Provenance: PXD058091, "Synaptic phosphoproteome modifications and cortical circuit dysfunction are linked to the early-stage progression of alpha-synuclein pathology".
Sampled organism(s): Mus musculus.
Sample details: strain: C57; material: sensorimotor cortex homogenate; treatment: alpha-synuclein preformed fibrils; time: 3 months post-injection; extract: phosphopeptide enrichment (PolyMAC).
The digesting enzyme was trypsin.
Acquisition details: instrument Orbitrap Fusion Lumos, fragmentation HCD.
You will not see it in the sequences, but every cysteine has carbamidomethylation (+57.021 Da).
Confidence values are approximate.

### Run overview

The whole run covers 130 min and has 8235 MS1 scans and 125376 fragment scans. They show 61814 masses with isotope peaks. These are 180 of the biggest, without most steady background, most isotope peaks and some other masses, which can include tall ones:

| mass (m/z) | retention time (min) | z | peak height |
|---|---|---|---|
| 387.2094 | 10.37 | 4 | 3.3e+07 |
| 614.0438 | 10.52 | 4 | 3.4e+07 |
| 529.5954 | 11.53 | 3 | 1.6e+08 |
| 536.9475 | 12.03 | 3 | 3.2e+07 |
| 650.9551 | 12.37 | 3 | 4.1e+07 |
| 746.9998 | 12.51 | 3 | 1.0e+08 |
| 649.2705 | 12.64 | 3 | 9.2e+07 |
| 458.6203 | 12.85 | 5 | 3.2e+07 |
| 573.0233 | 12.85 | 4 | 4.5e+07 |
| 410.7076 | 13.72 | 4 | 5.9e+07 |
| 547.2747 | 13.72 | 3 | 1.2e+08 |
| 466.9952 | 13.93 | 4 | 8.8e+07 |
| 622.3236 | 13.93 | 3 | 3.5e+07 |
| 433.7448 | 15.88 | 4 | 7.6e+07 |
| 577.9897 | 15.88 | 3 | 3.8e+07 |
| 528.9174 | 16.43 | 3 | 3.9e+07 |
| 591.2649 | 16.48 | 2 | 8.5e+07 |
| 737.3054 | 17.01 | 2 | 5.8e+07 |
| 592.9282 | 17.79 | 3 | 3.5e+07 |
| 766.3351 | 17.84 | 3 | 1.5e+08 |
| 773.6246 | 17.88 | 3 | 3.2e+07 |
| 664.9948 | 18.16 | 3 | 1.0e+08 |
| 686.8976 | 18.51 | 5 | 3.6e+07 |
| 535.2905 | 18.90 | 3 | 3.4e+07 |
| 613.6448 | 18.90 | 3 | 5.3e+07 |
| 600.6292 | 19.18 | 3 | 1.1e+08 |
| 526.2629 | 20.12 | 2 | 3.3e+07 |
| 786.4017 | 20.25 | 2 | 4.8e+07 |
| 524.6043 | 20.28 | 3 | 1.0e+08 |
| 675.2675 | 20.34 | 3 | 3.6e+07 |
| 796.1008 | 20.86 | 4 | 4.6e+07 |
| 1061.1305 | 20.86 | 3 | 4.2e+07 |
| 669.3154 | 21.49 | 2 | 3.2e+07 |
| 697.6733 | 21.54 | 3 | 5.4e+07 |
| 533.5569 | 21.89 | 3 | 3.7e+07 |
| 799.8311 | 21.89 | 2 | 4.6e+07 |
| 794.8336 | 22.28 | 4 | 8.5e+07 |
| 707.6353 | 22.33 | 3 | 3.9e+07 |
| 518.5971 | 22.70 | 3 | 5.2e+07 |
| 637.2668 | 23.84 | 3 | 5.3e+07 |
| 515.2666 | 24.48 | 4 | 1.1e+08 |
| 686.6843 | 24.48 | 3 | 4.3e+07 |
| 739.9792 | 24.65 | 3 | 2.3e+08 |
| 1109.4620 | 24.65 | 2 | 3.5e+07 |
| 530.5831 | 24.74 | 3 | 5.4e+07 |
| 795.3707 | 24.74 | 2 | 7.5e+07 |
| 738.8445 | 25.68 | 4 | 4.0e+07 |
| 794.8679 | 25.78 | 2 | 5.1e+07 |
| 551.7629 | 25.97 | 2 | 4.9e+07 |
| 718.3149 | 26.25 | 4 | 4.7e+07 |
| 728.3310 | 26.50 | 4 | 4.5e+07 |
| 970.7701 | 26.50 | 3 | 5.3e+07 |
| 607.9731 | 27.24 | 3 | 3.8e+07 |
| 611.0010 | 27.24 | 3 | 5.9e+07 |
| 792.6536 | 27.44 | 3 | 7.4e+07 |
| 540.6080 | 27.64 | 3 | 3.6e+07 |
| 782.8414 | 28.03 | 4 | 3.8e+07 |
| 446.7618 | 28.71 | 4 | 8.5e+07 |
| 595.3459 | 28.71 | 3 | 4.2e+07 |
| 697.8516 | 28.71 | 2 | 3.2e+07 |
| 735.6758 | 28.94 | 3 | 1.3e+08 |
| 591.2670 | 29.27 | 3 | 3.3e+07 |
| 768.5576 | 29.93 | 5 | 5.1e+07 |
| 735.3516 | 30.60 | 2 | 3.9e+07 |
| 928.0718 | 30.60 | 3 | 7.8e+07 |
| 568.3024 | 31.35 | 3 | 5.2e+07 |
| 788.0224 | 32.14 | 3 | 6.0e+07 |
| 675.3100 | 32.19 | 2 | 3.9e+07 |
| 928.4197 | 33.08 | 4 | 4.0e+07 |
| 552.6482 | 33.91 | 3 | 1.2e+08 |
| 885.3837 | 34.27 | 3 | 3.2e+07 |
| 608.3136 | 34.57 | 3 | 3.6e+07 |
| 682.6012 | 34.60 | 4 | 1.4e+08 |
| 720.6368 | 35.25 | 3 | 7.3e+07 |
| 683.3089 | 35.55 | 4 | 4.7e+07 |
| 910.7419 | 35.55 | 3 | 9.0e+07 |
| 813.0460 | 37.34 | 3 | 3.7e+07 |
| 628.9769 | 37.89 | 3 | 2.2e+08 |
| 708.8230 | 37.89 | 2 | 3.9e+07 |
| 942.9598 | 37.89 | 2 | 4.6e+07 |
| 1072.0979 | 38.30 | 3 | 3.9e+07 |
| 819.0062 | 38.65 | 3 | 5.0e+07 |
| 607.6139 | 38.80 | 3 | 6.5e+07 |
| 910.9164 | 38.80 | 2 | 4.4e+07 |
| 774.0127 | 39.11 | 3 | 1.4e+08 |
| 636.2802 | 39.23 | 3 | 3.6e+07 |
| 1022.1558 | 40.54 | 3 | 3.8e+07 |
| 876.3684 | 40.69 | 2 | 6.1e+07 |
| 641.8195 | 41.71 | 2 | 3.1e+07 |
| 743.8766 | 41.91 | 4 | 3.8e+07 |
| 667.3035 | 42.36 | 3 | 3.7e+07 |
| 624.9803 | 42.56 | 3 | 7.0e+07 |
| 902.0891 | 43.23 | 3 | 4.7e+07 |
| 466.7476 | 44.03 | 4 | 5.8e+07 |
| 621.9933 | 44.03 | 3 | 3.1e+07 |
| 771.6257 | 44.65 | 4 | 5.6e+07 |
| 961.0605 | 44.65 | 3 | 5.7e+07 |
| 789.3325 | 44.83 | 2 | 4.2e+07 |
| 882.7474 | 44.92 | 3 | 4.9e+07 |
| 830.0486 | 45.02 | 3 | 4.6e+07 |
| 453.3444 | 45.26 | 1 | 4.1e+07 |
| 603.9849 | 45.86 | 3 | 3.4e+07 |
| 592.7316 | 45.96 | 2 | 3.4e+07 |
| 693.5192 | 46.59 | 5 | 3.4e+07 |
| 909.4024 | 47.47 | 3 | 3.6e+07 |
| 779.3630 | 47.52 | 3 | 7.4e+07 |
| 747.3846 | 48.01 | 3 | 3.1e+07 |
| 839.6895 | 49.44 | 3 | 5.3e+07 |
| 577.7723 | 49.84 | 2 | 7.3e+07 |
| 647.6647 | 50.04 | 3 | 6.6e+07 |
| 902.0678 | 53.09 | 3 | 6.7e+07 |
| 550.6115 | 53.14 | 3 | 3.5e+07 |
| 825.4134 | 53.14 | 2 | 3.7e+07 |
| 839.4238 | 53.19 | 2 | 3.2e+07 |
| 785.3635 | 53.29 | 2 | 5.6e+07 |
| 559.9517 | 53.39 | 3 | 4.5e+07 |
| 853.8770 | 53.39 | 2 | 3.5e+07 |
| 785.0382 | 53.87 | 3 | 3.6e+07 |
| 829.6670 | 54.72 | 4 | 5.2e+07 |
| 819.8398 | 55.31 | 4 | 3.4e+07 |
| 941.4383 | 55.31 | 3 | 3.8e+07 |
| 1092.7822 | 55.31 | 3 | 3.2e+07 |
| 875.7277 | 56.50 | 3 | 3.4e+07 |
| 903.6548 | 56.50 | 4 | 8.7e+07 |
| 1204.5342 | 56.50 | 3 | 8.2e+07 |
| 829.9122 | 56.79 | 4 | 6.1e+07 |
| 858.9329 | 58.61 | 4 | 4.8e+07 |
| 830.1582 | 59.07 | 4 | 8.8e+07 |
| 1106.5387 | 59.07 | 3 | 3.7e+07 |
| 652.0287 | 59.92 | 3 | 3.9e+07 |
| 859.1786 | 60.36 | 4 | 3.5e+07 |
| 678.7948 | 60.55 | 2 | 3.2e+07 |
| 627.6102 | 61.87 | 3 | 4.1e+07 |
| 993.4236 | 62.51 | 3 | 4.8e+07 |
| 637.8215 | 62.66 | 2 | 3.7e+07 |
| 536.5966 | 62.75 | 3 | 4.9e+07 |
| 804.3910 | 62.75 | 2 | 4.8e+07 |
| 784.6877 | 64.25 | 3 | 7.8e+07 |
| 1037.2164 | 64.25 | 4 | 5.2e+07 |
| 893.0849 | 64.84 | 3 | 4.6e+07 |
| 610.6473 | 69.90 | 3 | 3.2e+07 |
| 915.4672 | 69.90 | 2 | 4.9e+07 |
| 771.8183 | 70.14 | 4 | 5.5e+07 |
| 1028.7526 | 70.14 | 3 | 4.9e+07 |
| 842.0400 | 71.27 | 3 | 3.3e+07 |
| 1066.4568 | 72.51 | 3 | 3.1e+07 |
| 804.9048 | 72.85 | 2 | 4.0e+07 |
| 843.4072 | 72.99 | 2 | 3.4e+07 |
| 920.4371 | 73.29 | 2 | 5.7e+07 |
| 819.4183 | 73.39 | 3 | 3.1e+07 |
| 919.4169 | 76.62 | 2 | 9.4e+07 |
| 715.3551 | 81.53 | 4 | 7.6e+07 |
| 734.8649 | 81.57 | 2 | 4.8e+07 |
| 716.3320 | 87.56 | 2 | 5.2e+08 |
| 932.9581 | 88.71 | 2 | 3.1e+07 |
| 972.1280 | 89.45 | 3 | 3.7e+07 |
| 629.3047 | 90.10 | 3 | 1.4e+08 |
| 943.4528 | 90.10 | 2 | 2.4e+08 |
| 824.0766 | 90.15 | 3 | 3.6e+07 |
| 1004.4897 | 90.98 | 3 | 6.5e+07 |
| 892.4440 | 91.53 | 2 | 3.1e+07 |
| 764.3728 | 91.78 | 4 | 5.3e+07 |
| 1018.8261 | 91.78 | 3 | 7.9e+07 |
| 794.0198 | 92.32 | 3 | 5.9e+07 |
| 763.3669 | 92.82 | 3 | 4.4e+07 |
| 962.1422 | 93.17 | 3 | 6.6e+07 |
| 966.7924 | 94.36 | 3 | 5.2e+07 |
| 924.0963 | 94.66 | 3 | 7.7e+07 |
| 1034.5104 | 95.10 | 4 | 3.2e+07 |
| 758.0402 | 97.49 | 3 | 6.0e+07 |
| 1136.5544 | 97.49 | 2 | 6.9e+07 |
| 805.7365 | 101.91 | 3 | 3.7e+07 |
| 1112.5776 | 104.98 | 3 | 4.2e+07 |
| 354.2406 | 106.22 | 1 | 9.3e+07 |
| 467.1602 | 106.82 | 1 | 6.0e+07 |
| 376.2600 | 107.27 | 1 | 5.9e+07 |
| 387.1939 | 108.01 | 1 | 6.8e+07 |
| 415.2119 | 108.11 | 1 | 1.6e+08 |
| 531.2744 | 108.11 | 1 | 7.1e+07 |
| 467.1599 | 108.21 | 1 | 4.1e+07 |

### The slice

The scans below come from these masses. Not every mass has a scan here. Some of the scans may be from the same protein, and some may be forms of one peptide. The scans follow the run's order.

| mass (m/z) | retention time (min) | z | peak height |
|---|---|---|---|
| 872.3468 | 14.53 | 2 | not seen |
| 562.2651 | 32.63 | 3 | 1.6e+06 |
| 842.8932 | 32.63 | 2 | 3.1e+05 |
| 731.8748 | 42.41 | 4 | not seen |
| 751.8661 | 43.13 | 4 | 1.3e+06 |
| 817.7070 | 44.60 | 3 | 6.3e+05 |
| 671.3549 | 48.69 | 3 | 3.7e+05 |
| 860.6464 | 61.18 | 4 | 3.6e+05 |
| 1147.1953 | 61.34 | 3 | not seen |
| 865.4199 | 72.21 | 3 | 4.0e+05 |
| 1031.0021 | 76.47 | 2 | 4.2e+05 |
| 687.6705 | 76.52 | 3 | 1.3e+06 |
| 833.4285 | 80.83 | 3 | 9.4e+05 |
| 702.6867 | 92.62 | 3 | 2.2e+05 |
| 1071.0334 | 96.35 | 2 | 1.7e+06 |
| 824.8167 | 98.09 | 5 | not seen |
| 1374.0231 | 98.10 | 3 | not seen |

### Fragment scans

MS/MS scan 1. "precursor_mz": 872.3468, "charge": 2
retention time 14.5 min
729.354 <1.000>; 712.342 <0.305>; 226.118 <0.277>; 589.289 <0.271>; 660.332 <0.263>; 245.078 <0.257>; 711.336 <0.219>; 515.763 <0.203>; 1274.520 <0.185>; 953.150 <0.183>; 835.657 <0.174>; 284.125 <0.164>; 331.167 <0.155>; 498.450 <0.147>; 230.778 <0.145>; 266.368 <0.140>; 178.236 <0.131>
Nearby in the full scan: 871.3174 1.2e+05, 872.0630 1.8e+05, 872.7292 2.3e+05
Best match: EADPGETS[Phospho]SEAPSETR via the M+1 peak [20%]; EADPGET[Phospho]SSEAPSETR via the M+1 peak [20%]; EADPGETSS[Phospho]EAPSETR via the M+1 peak [20%]
Peak assignments (first sequence): y5 589.289, y6 660.332

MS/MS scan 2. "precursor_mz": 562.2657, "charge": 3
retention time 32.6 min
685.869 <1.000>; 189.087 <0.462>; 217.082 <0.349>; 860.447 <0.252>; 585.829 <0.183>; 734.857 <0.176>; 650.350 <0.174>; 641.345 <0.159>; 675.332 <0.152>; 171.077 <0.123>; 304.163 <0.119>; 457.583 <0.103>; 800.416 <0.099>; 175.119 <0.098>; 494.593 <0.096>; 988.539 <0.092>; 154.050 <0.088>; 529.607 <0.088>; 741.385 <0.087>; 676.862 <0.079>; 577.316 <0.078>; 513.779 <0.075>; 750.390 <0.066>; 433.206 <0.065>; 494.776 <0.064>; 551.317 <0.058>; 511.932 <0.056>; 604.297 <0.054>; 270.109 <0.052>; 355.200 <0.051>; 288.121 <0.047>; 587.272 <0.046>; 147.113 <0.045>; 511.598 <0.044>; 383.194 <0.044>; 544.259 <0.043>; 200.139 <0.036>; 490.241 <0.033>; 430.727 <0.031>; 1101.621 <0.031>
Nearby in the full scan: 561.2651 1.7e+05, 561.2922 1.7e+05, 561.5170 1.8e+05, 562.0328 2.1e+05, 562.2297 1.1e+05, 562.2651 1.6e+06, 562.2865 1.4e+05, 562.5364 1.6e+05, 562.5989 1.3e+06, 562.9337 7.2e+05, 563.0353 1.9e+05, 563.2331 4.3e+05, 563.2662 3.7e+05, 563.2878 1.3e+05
Best match: SEAES[Phospho]LKGKLEEER [99%]
Peak assignments: y12-98^2+ 685.869, a2 189.087, b2 217.082, y7 860.447, y10-98^2+ 585.829, y12^2+ 734.857, y11-98^2+ 650.350, y5 675.332, y2 304.163, y1 175.119, y8 988.539, precursor-98^3+ 529.607, y13-98^2+ 750.390, y3 433.206, y8^2+ 494.776, y9^2+ 551.317, b3-18 270.109, b3 288.121, y12^3+ 490.241, y7^2+ 430.727, y9 1101.621

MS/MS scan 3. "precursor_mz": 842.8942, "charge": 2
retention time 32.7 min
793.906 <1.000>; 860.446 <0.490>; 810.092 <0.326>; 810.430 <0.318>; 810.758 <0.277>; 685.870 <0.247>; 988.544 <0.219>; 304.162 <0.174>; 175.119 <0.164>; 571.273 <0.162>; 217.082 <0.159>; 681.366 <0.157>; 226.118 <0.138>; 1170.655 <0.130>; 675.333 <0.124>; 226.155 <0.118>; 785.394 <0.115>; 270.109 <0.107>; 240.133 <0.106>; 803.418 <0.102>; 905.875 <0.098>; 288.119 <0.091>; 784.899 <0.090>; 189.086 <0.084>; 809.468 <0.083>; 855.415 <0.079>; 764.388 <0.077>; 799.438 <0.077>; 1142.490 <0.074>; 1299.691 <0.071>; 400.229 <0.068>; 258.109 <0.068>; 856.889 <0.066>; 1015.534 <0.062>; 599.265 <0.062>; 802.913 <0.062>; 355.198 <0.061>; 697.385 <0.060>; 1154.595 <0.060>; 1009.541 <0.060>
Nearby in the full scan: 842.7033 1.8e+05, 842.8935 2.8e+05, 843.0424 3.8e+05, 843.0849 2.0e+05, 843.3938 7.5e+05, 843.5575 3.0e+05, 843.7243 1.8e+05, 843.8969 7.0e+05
Same neutral mass as scan 2, in a different charge state and at about the same time. Shared peaks include scan 2's b2, b3, y1, y2, y5, y7 and y8.
Best match: SEAES[Phospho]LKGKLEEER [99%]
Peak assignments: precursor-98^2+ 793.906, y7 860.446, y12-98^2+ 685.870, y8 988.544, y2 304.162, y1 175.119, b2 217.082, y10-98 1170.655, y5 675.333, b3-18 270.109, y6 803.418, b3 288.119, a2 189.086, y11-98 1299.691, b6-98 599.265, b11-98 1154.595

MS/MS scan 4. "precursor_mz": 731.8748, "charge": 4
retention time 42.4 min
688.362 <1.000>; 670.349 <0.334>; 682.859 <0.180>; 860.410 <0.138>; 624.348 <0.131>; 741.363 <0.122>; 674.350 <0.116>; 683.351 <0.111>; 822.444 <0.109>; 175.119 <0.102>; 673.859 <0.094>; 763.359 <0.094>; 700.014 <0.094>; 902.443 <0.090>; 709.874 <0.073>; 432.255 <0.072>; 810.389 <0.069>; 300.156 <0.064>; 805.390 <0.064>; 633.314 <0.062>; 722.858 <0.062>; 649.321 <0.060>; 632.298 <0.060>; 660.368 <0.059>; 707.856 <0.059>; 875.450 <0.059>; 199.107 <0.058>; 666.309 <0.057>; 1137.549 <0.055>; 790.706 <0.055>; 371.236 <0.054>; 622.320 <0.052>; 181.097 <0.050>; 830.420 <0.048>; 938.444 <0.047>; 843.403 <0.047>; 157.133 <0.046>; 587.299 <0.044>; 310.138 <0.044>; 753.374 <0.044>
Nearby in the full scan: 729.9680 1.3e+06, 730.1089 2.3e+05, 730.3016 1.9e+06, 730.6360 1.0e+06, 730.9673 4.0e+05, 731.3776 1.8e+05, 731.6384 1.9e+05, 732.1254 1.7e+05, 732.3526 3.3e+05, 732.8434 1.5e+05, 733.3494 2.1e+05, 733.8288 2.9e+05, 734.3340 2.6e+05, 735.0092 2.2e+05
Best match: RPTTPAPTPTTPPQPPDPSKPPPGPMQH [90%]
Peak assignments: y8 860.410, b6 624.348, y14^2+ 741.363, b8 822.444, y7 763.359, y17^2+ 902.443, y15^2+ 805.390, y6 666.309

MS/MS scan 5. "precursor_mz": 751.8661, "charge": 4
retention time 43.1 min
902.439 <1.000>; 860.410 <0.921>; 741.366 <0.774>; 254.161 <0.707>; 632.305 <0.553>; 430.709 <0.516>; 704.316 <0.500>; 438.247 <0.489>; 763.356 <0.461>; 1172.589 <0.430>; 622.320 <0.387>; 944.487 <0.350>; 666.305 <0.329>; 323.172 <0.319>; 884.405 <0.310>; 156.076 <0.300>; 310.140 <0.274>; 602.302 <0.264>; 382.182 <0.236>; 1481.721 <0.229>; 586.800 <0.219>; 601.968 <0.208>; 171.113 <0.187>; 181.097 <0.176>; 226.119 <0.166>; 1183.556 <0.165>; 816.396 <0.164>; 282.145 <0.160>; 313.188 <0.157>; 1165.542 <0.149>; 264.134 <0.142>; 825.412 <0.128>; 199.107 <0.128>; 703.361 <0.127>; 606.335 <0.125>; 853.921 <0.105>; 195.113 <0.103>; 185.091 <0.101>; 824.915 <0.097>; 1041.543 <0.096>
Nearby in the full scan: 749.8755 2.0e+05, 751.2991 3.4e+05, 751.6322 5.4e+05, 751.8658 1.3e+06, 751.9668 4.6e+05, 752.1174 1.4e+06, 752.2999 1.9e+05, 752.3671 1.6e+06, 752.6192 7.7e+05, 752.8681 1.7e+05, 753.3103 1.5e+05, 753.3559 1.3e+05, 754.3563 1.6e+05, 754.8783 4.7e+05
Compared with scan 4, the neutral mass is about 79.97 Da heavier. Shared peaks include scan 4's y6, y7, y8 and y14^2+. Moved by the same mass: scan 4's b6 to 704.316.
Best match: RPTT[Phospho]PAPTPTTPPQPPDPSKPPPGPMQH [65%]; RPT[Phospho]TPAPTPTTPPQPPDPSKPPPGPMQH [25%]
Peak assignments (first sequence): y8 860.410, y14^2+ 741.366, b2 254.161, int PPQPPD 632.305, y8^2+ 430.709, b6 704.316, b4-98 438.247, y7 763.356, y11 1172.589, int PTTPPQ 622.320, y6 666.305, int PPQ 323.172, b8-18 884.405, y1 156.076, int PPD 310.140, y17^3+ isotope 602.302, y7^2+ 382.182, y14 1481.721, y11^2+ 586.800, y17^3+ 601.968, int PT-28 171.113, int PT-18 181.097, int PQ 226.119, b11-18 1183.556, int PSK 313.188, int PT 199.107, b6-98 606.335, y16^2+ 853.921, int PP 195.113, int PS 185.091

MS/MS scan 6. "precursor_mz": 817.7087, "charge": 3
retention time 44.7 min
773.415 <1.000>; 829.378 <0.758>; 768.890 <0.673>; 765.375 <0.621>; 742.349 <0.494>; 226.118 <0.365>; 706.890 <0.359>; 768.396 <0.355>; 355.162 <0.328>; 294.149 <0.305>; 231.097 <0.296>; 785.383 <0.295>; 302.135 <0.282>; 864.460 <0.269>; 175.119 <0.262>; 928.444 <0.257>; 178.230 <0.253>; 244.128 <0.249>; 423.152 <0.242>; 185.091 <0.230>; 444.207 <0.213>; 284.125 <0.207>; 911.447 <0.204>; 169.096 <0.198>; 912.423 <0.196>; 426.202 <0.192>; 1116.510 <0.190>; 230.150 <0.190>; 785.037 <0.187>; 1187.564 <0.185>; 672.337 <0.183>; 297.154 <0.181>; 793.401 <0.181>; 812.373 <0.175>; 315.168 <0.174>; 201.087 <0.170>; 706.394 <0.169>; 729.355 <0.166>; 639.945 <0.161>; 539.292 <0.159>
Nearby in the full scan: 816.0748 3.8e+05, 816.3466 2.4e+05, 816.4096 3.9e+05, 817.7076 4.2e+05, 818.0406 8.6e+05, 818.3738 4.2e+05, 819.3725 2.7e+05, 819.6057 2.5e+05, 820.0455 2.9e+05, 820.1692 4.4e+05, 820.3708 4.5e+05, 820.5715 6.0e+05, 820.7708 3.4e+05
Best match: AATEALGEKS[Phospho]PEGTTVSGYDIM[Oxidation]K [85%]
Peak assignments: y7 829.378, y7-64 765.375, y6 742.349, b3-18 226.118, b4-18 355.162, y2 294.149, int ATE 302.135, y8 928.444, b3 244.128, int SGYD 423.152, b5 444.207, int PEG 284.125, b5-18 426.202, y2-64 230.150, precursor-98^3+ 785.037, y11 1187.564, int GEK-18 297.154, int GEK 315.168, b6-18 539.292

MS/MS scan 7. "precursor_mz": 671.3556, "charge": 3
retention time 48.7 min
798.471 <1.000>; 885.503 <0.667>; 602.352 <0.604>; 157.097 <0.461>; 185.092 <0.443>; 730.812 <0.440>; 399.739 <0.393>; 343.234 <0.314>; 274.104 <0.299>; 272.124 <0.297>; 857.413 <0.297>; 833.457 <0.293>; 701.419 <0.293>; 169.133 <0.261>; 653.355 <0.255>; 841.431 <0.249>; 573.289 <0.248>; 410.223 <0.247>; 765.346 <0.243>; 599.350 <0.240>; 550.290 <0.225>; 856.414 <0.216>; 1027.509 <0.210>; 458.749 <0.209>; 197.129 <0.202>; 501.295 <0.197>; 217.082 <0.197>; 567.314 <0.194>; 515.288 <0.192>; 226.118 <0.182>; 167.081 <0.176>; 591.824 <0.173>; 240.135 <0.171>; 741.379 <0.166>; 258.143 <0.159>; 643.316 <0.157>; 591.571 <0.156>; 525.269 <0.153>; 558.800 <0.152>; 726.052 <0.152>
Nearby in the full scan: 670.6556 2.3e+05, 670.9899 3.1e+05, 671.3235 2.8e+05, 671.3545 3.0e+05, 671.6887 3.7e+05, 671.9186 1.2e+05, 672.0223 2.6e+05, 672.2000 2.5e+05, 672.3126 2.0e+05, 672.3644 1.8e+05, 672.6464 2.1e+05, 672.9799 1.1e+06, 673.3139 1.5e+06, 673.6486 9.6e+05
Best match: SPSGPVKS[Phospho]PPLSPVGTTPVK [95%]
Peak assignments: y8 798.471, y9 885.503, y6 602.352, a2 157.097, b2 185.092, y8^2+ 399.739, y3 343.234, b3 272.124, y16-18^2+ 833.457, y7 701.419, int PV-28 169.133, b7 653.355, b9-98^2+ 410.223, b10-98^2+ 458.749, int PV 197.129, b11-98^2+ 515.288, b2-18 167.081, int VGT-18 240.135, int VGT 258.143, b6 525.269, b12-98^2+ 558.800

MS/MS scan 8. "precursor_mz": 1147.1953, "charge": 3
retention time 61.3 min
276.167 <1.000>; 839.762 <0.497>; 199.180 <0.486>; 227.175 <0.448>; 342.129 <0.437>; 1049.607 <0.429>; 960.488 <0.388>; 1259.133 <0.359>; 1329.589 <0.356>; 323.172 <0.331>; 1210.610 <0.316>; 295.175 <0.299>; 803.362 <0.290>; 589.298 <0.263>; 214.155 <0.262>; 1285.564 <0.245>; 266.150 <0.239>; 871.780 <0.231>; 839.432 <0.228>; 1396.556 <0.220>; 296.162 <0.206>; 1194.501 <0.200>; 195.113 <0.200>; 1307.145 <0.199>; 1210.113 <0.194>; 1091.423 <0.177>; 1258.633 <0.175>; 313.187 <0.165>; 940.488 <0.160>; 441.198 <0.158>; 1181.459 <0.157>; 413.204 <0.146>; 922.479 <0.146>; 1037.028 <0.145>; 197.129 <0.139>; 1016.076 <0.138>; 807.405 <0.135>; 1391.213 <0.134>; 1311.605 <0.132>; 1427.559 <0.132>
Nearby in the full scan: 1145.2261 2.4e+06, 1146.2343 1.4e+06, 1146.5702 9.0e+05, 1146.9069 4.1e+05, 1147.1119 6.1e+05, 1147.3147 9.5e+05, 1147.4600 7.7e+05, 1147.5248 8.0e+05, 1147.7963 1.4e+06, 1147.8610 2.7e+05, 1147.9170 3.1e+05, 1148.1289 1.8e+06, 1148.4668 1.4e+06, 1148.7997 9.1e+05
Best match: QLAALTLEDEEEVKKEADPGETSS[Phospho]EAPSETR [25%]; QLAALTLEDEEEVKKEADPGETS[Phospho]SEAPSETR [20%]; QLAALTLEDEEEVKKEADPGET[Phospho]SSEAPSETR [10%]
Peak assignments (first sequence): y2 276.167, y13-98 1329.589, b3-18 295.175, y5 589.298, a2 214.155, b3-17 296.162, b3 313.187, b17-18^2+ 940.488, y13 1427.559

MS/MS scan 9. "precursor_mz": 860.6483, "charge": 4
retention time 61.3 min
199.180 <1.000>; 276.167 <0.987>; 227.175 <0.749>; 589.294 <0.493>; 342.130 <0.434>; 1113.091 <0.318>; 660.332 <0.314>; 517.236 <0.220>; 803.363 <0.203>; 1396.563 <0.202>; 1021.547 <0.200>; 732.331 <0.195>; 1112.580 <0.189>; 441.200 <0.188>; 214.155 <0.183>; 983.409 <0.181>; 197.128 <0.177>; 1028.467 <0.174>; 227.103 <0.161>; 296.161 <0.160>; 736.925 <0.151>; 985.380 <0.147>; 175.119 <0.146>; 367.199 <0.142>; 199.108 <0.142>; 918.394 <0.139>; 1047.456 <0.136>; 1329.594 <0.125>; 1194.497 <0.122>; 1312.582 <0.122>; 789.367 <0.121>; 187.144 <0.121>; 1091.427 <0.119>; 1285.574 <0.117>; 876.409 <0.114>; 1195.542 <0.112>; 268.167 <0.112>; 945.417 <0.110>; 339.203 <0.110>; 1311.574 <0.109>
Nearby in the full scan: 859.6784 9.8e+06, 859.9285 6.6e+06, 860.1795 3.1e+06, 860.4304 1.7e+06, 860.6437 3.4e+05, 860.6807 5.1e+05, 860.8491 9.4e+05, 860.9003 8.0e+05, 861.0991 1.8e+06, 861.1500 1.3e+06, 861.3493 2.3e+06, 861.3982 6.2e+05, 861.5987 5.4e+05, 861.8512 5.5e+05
Best match: QLAALTLEDEEEVKKEADPGETS[Phospho]SEAPSETR [70%]; QLAALTLEDEEEVKKEADPGET[Phospho]SSEAPSETR [10%]; QLAALTLEDEEEVKKEADPGETSS[Phospho]EAPSETR [5%]
Peak assignments (first sequence): y2 276.167, y5 589.294, y6 660.332, a2 214.155, b3-17 296.161, y1 175.119, b4-17 367.199, y13-98 1329.594, y7 789.367, y8 876.409

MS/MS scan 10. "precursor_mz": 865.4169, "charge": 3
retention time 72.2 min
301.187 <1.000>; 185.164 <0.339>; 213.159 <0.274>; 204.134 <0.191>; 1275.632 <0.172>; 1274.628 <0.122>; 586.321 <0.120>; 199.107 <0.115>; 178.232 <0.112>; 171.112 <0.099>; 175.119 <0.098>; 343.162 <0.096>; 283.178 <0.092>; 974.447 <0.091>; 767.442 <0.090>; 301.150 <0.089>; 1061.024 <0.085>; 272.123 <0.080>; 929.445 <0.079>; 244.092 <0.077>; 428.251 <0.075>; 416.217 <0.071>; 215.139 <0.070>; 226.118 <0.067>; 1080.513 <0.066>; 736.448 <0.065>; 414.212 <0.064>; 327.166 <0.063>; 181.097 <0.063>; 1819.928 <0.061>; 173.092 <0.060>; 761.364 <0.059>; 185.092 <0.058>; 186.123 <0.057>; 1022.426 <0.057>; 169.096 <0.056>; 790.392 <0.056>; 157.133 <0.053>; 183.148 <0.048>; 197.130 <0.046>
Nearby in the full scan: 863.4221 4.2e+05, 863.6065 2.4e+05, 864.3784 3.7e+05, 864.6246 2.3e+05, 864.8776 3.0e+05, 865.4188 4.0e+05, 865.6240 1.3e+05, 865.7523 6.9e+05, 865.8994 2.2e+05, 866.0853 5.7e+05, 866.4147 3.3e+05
Best match: VLT[Phospho]PTQVM[Oxidation]NRPSSISWDGLDPGK [30%]; VLTPTQVM[Oxidation]NRPSS[Phospho]ISWDGLDPGK [25%]; VLTPTQVM[Oxidation]NRPS[Phospho]SISWDGLDPGK [20%]; VLTPT[Phospho]QVM[Oxidation]NRPSSISWDGLDPGK [10%]
Peak assignments (first sequence): y3 301.187, a2 185.164, b2 213.159, y2 204.134, y6 586.321, int PT 199.107, int GL 171.112, y3-18 283.178, y9 974.447, int PSS 272.123, y17-17^2+ 929.445, y4 416.217, int PTQ 327.166, int PT-18 181.097, int PS 185.092, y2-18 186.123

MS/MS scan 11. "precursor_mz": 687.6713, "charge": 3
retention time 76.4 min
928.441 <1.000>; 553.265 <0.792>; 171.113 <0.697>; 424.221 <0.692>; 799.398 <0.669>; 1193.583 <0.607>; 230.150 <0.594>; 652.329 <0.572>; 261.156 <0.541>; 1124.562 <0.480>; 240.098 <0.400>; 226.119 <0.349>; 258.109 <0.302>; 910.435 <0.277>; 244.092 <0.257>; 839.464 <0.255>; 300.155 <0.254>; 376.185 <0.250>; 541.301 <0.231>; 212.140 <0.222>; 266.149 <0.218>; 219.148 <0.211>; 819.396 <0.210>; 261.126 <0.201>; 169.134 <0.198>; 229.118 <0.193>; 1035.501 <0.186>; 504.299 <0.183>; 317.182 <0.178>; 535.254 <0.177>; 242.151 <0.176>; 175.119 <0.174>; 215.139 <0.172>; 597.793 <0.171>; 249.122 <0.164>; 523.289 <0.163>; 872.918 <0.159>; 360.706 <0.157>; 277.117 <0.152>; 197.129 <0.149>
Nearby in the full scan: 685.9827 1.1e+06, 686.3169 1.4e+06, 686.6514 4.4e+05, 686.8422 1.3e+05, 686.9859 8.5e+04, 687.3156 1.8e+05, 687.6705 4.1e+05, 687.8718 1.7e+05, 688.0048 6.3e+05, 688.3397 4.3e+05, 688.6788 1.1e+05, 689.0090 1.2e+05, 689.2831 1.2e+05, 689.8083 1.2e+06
Best match: GLEQLTKS[Phospho]PVEFVEYNK [90%]; GLEQLT[Phospho]KSPVEFVEYNK [5%]
Peak assignments (first sequence): y7 928.441, y4 553.265, b2 171.113, y3 424.221, y6 799.398, y10-98 1193.583, int TK 230.150, y5 652.329, y2 261.156, y9 1124.562, int EQ-18 240.098, int EQ 258.109, y7-18 910.435, b8-98 839.464, b3 300.155, int VEF 376.185, b5 541.301, int TK-18 212.140, b14^2+ 819.396, int PV-28 169.134, int VE 229.118, y4-18 535.254, int QL 242.151, int LT 215.139, int EF-28 249.122, b5-18 523.289, y14-17^2+ 872.918, int EF 277.117, int PV 197.129

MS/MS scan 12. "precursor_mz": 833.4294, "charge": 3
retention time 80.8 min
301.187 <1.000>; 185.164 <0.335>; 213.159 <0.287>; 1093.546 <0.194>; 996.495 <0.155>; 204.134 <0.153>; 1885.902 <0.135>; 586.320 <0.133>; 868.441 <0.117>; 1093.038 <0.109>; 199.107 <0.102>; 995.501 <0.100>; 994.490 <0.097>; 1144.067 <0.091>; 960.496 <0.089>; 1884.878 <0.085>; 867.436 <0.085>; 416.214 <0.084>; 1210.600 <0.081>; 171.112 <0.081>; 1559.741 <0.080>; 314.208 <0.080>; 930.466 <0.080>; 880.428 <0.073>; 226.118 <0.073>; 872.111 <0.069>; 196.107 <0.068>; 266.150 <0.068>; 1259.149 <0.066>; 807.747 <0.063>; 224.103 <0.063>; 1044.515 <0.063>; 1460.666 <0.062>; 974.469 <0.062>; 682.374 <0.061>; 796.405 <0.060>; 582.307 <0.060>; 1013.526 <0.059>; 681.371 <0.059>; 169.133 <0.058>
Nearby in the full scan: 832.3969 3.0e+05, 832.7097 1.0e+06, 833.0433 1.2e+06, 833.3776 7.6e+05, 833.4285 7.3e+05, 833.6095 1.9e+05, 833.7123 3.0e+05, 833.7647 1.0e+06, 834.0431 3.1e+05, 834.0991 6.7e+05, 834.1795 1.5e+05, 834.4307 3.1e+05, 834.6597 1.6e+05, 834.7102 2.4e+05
Best match: VLTPTQVMNRPSSISWDGLDPGK [90%]
Peak assignments: y3 301.187, a2 185.164, b2 213.159, y20^2+ isotope 1093.546, y2 204.134, y6 586.320, y20^2+ 1093.038, int TP 199.107, y4 416.214, int GL 171.112, b3 314.208, y16^2+ 880.428, y19^2+ 1044.515

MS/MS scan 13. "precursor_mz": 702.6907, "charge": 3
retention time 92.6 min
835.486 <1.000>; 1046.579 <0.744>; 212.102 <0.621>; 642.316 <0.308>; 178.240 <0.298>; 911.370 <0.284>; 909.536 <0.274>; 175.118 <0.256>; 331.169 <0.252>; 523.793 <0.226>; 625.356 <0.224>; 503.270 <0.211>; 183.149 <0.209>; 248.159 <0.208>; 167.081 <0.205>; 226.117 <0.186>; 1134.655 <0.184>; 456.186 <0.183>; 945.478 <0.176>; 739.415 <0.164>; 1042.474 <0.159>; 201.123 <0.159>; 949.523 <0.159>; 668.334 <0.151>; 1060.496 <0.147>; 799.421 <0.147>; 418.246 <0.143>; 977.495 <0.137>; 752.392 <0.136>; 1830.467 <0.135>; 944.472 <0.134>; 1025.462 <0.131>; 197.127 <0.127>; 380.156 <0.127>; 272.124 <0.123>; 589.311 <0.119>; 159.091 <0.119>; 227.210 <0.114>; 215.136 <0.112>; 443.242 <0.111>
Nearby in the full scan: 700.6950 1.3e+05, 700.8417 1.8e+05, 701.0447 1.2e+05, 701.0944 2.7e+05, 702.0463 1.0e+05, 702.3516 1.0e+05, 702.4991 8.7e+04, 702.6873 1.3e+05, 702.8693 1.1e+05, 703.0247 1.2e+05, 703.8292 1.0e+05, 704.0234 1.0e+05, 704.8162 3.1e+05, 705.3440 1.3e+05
Best match: TPAPS[Phospho]PQTSLPNPITYLTK [50%]; T[Phospho]PAPSPQTSLPNPITYLTK [30%]; TPAPSPQTS[Phospho]LPNPITYLTK [5%]
Peak assignments (first sequence): y7 835.486, y9 1046.579, y9^2+ 523.793, y5 625.356, y2 248.159, y8 949.523, y7^2+ 418.246

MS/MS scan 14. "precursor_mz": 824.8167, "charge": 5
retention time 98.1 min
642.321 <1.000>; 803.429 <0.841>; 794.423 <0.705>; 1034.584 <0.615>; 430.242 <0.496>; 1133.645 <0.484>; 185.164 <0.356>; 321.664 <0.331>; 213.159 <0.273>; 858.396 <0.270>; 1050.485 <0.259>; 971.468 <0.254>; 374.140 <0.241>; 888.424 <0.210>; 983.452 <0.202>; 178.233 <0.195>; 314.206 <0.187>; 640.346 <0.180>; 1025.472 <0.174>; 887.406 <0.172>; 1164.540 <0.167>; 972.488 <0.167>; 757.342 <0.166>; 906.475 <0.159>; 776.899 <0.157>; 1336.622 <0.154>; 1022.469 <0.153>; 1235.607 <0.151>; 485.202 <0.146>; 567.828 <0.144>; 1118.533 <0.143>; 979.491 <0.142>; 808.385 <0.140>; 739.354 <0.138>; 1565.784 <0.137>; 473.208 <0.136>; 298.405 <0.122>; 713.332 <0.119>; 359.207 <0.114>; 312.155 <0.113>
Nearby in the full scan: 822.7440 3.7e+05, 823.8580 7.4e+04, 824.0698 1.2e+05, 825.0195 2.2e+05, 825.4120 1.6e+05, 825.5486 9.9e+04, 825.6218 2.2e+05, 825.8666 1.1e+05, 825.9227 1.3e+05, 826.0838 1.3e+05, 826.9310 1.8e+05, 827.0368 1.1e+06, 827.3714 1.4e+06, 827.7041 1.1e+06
Best match: VLTPTQVMNRPSSISWDGLDPGKLYT[Phospho]LVLTDPDAPSR [15%]; VLTPTQVMNRPSSISWDGLDPGKLY[Phospho]TLVLTDPDAPSR [10%]; VLTPTQVMNRPSSIS[Phospho]WDGLDPGKLYTLVLTDPDAPSR [10%]; VLTPTQVMNRPSS[Phospho]ISWDGLDPGKLYTLVLTDPDAPSR [5%]
Peak assignments (first sequence): y6 642.321, y4 430.242, a2 185.164, y6^2+ 321.664, b2 213.159, y8 858.396, b3 314.206, y7 757.342, y3 359.207

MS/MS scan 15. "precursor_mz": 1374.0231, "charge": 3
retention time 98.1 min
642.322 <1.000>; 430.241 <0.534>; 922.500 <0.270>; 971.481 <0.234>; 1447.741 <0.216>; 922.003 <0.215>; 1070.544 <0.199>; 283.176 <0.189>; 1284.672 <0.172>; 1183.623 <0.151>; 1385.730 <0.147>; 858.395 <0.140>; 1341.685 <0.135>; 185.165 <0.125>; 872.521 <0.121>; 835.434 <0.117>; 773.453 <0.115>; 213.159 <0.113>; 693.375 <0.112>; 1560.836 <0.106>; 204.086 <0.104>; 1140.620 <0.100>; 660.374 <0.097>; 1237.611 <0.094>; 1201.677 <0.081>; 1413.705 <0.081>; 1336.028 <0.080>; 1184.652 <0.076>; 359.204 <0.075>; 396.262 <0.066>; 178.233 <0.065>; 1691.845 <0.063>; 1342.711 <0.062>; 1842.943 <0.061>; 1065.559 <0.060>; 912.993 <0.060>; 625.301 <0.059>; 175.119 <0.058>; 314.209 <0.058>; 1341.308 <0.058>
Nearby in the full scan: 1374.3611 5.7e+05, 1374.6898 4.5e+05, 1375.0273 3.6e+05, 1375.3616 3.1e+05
Best match: VLTPTQVMNRPS[Phospho]SISWDGLDPGKLYTLVLTDPDAPSR [30%]; VLTPTQVMNRPSS[Phospho]ISWDGLDPGKLYTLVLTDPDAPSR [30%]; VLTPTQVMNRPSSIS[Phospho]WDGLDPGKLYTLVLTDPDAPSR [25%]
Peak assignments (first sequence): y6 642.322, y4 430.241, y17^2+ isotope 922.500, y9 971.481, y13 1447.741, y17^2+ 922.003, y10 1070.544, int PGK 283.176, y12 1284.672, y11 1183.623, y8 858.395, a2 185.165, b2 213.159, y14 1560.836, b10 1140.620, int PGKLYT 660.374, y3 359.204, int PGKL 396.262, y17-18^2+ 912.993, y6-17 625.301, y1 175.119, b3 314.209

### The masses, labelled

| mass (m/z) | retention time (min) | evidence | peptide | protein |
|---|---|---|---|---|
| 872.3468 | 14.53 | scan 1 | EADPGETS[Phospho]SEAPSETR via the M+1 peak (only a guess) | Plcb1, if the peptide is right |
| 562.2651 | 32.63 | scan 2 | SEAES[Phospho]LKGKLEEER | Gnb5 |
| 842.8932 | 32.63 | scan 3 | SEAES[Phospho]LKGKLEEER | Gnb5 |
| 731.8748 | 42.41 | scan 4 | RPTTPAPTPTTPPQPPDPSKPPPGPMQH | a variant or close relative of Ppp1r11 |
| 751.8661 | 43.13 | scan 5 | RPTT[Phospho]PAPTPTTPPQPPDPSKPPPGPMQH (site uncertain) | a variant or close relative of Ppp1r11 |
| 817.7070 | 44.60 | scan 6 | AATEALGEKS[Phospho]PEGTTVSGYDIM[Oxidation]K | Mprip |
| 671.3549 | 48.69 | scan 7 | SPSGPVKS[Phospho]PPLSPVGTTPVK | Ashwin (Q922M7) |
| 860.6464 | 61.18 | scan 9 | QLAALTLEDEEEVKKEADPGETS[Phospho]SEAPSETR (site uncertain) | Plcb1 |
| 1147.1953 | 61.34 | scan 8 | QLAALTLEDEEEVKKEADPGETSS[Phospho]EAPSETR (only a guess) | Plcb1, if the peptide is right |
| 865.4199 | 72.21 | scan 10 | VLT[Phospho]PTQVM[Oxidation]NRPSSISWDGLDPGK (site uncertain) | Pebp1 |
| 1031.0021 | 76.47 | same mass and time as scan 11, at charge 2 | GLEQLTKS[Phospho]PVEFVEYNK (site uncertain) | Plcb1 |
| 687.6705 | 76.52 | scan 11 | GLEQLTKS[Phospho]PVEFVEYNK (site uncertain) | Plcb1 |
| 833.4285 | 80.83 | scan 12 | VLTPTQVMNRPSSISWDGLDPGK | Pebp1 |
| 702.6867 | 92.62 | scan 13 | TPAPS[Phospho]PQTSLPNPITYLTK (site uncertain) | Ndufb10 |
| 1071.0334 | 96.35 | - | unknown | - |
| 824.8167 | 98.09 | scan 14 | VLTPTQVMNRPSSISWDGLDPGKLYT[Phospho]LVLTDPDAPSR (only a guess) | Pebp1, if the peptide is right |
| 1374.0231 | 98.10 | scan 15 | VLTPTQVMNRPS[Phospho]SISWDGLDPGKLYTLVLTDPDAPSR (site uncertain) | Pebp1 |

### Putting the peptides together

- Scans 9 and 11: 2 peptides of 1-phosphatidylinositol 4,5-bisphosphate phosphodiesterase beta-1 (Plcb1, Q9Z1B3). These scans cover residues 575-591 and 826-856 of its 1216 residues. Scans 1 and 8 may belong here too.
- Scans 10, 12 and 15: 2 peptides of Phosphatidylethanolamine-binding protein 1 (Pebp1, P70296). These scans cover residues 40-76 of its 187 residues. Scan 14 may belong here too.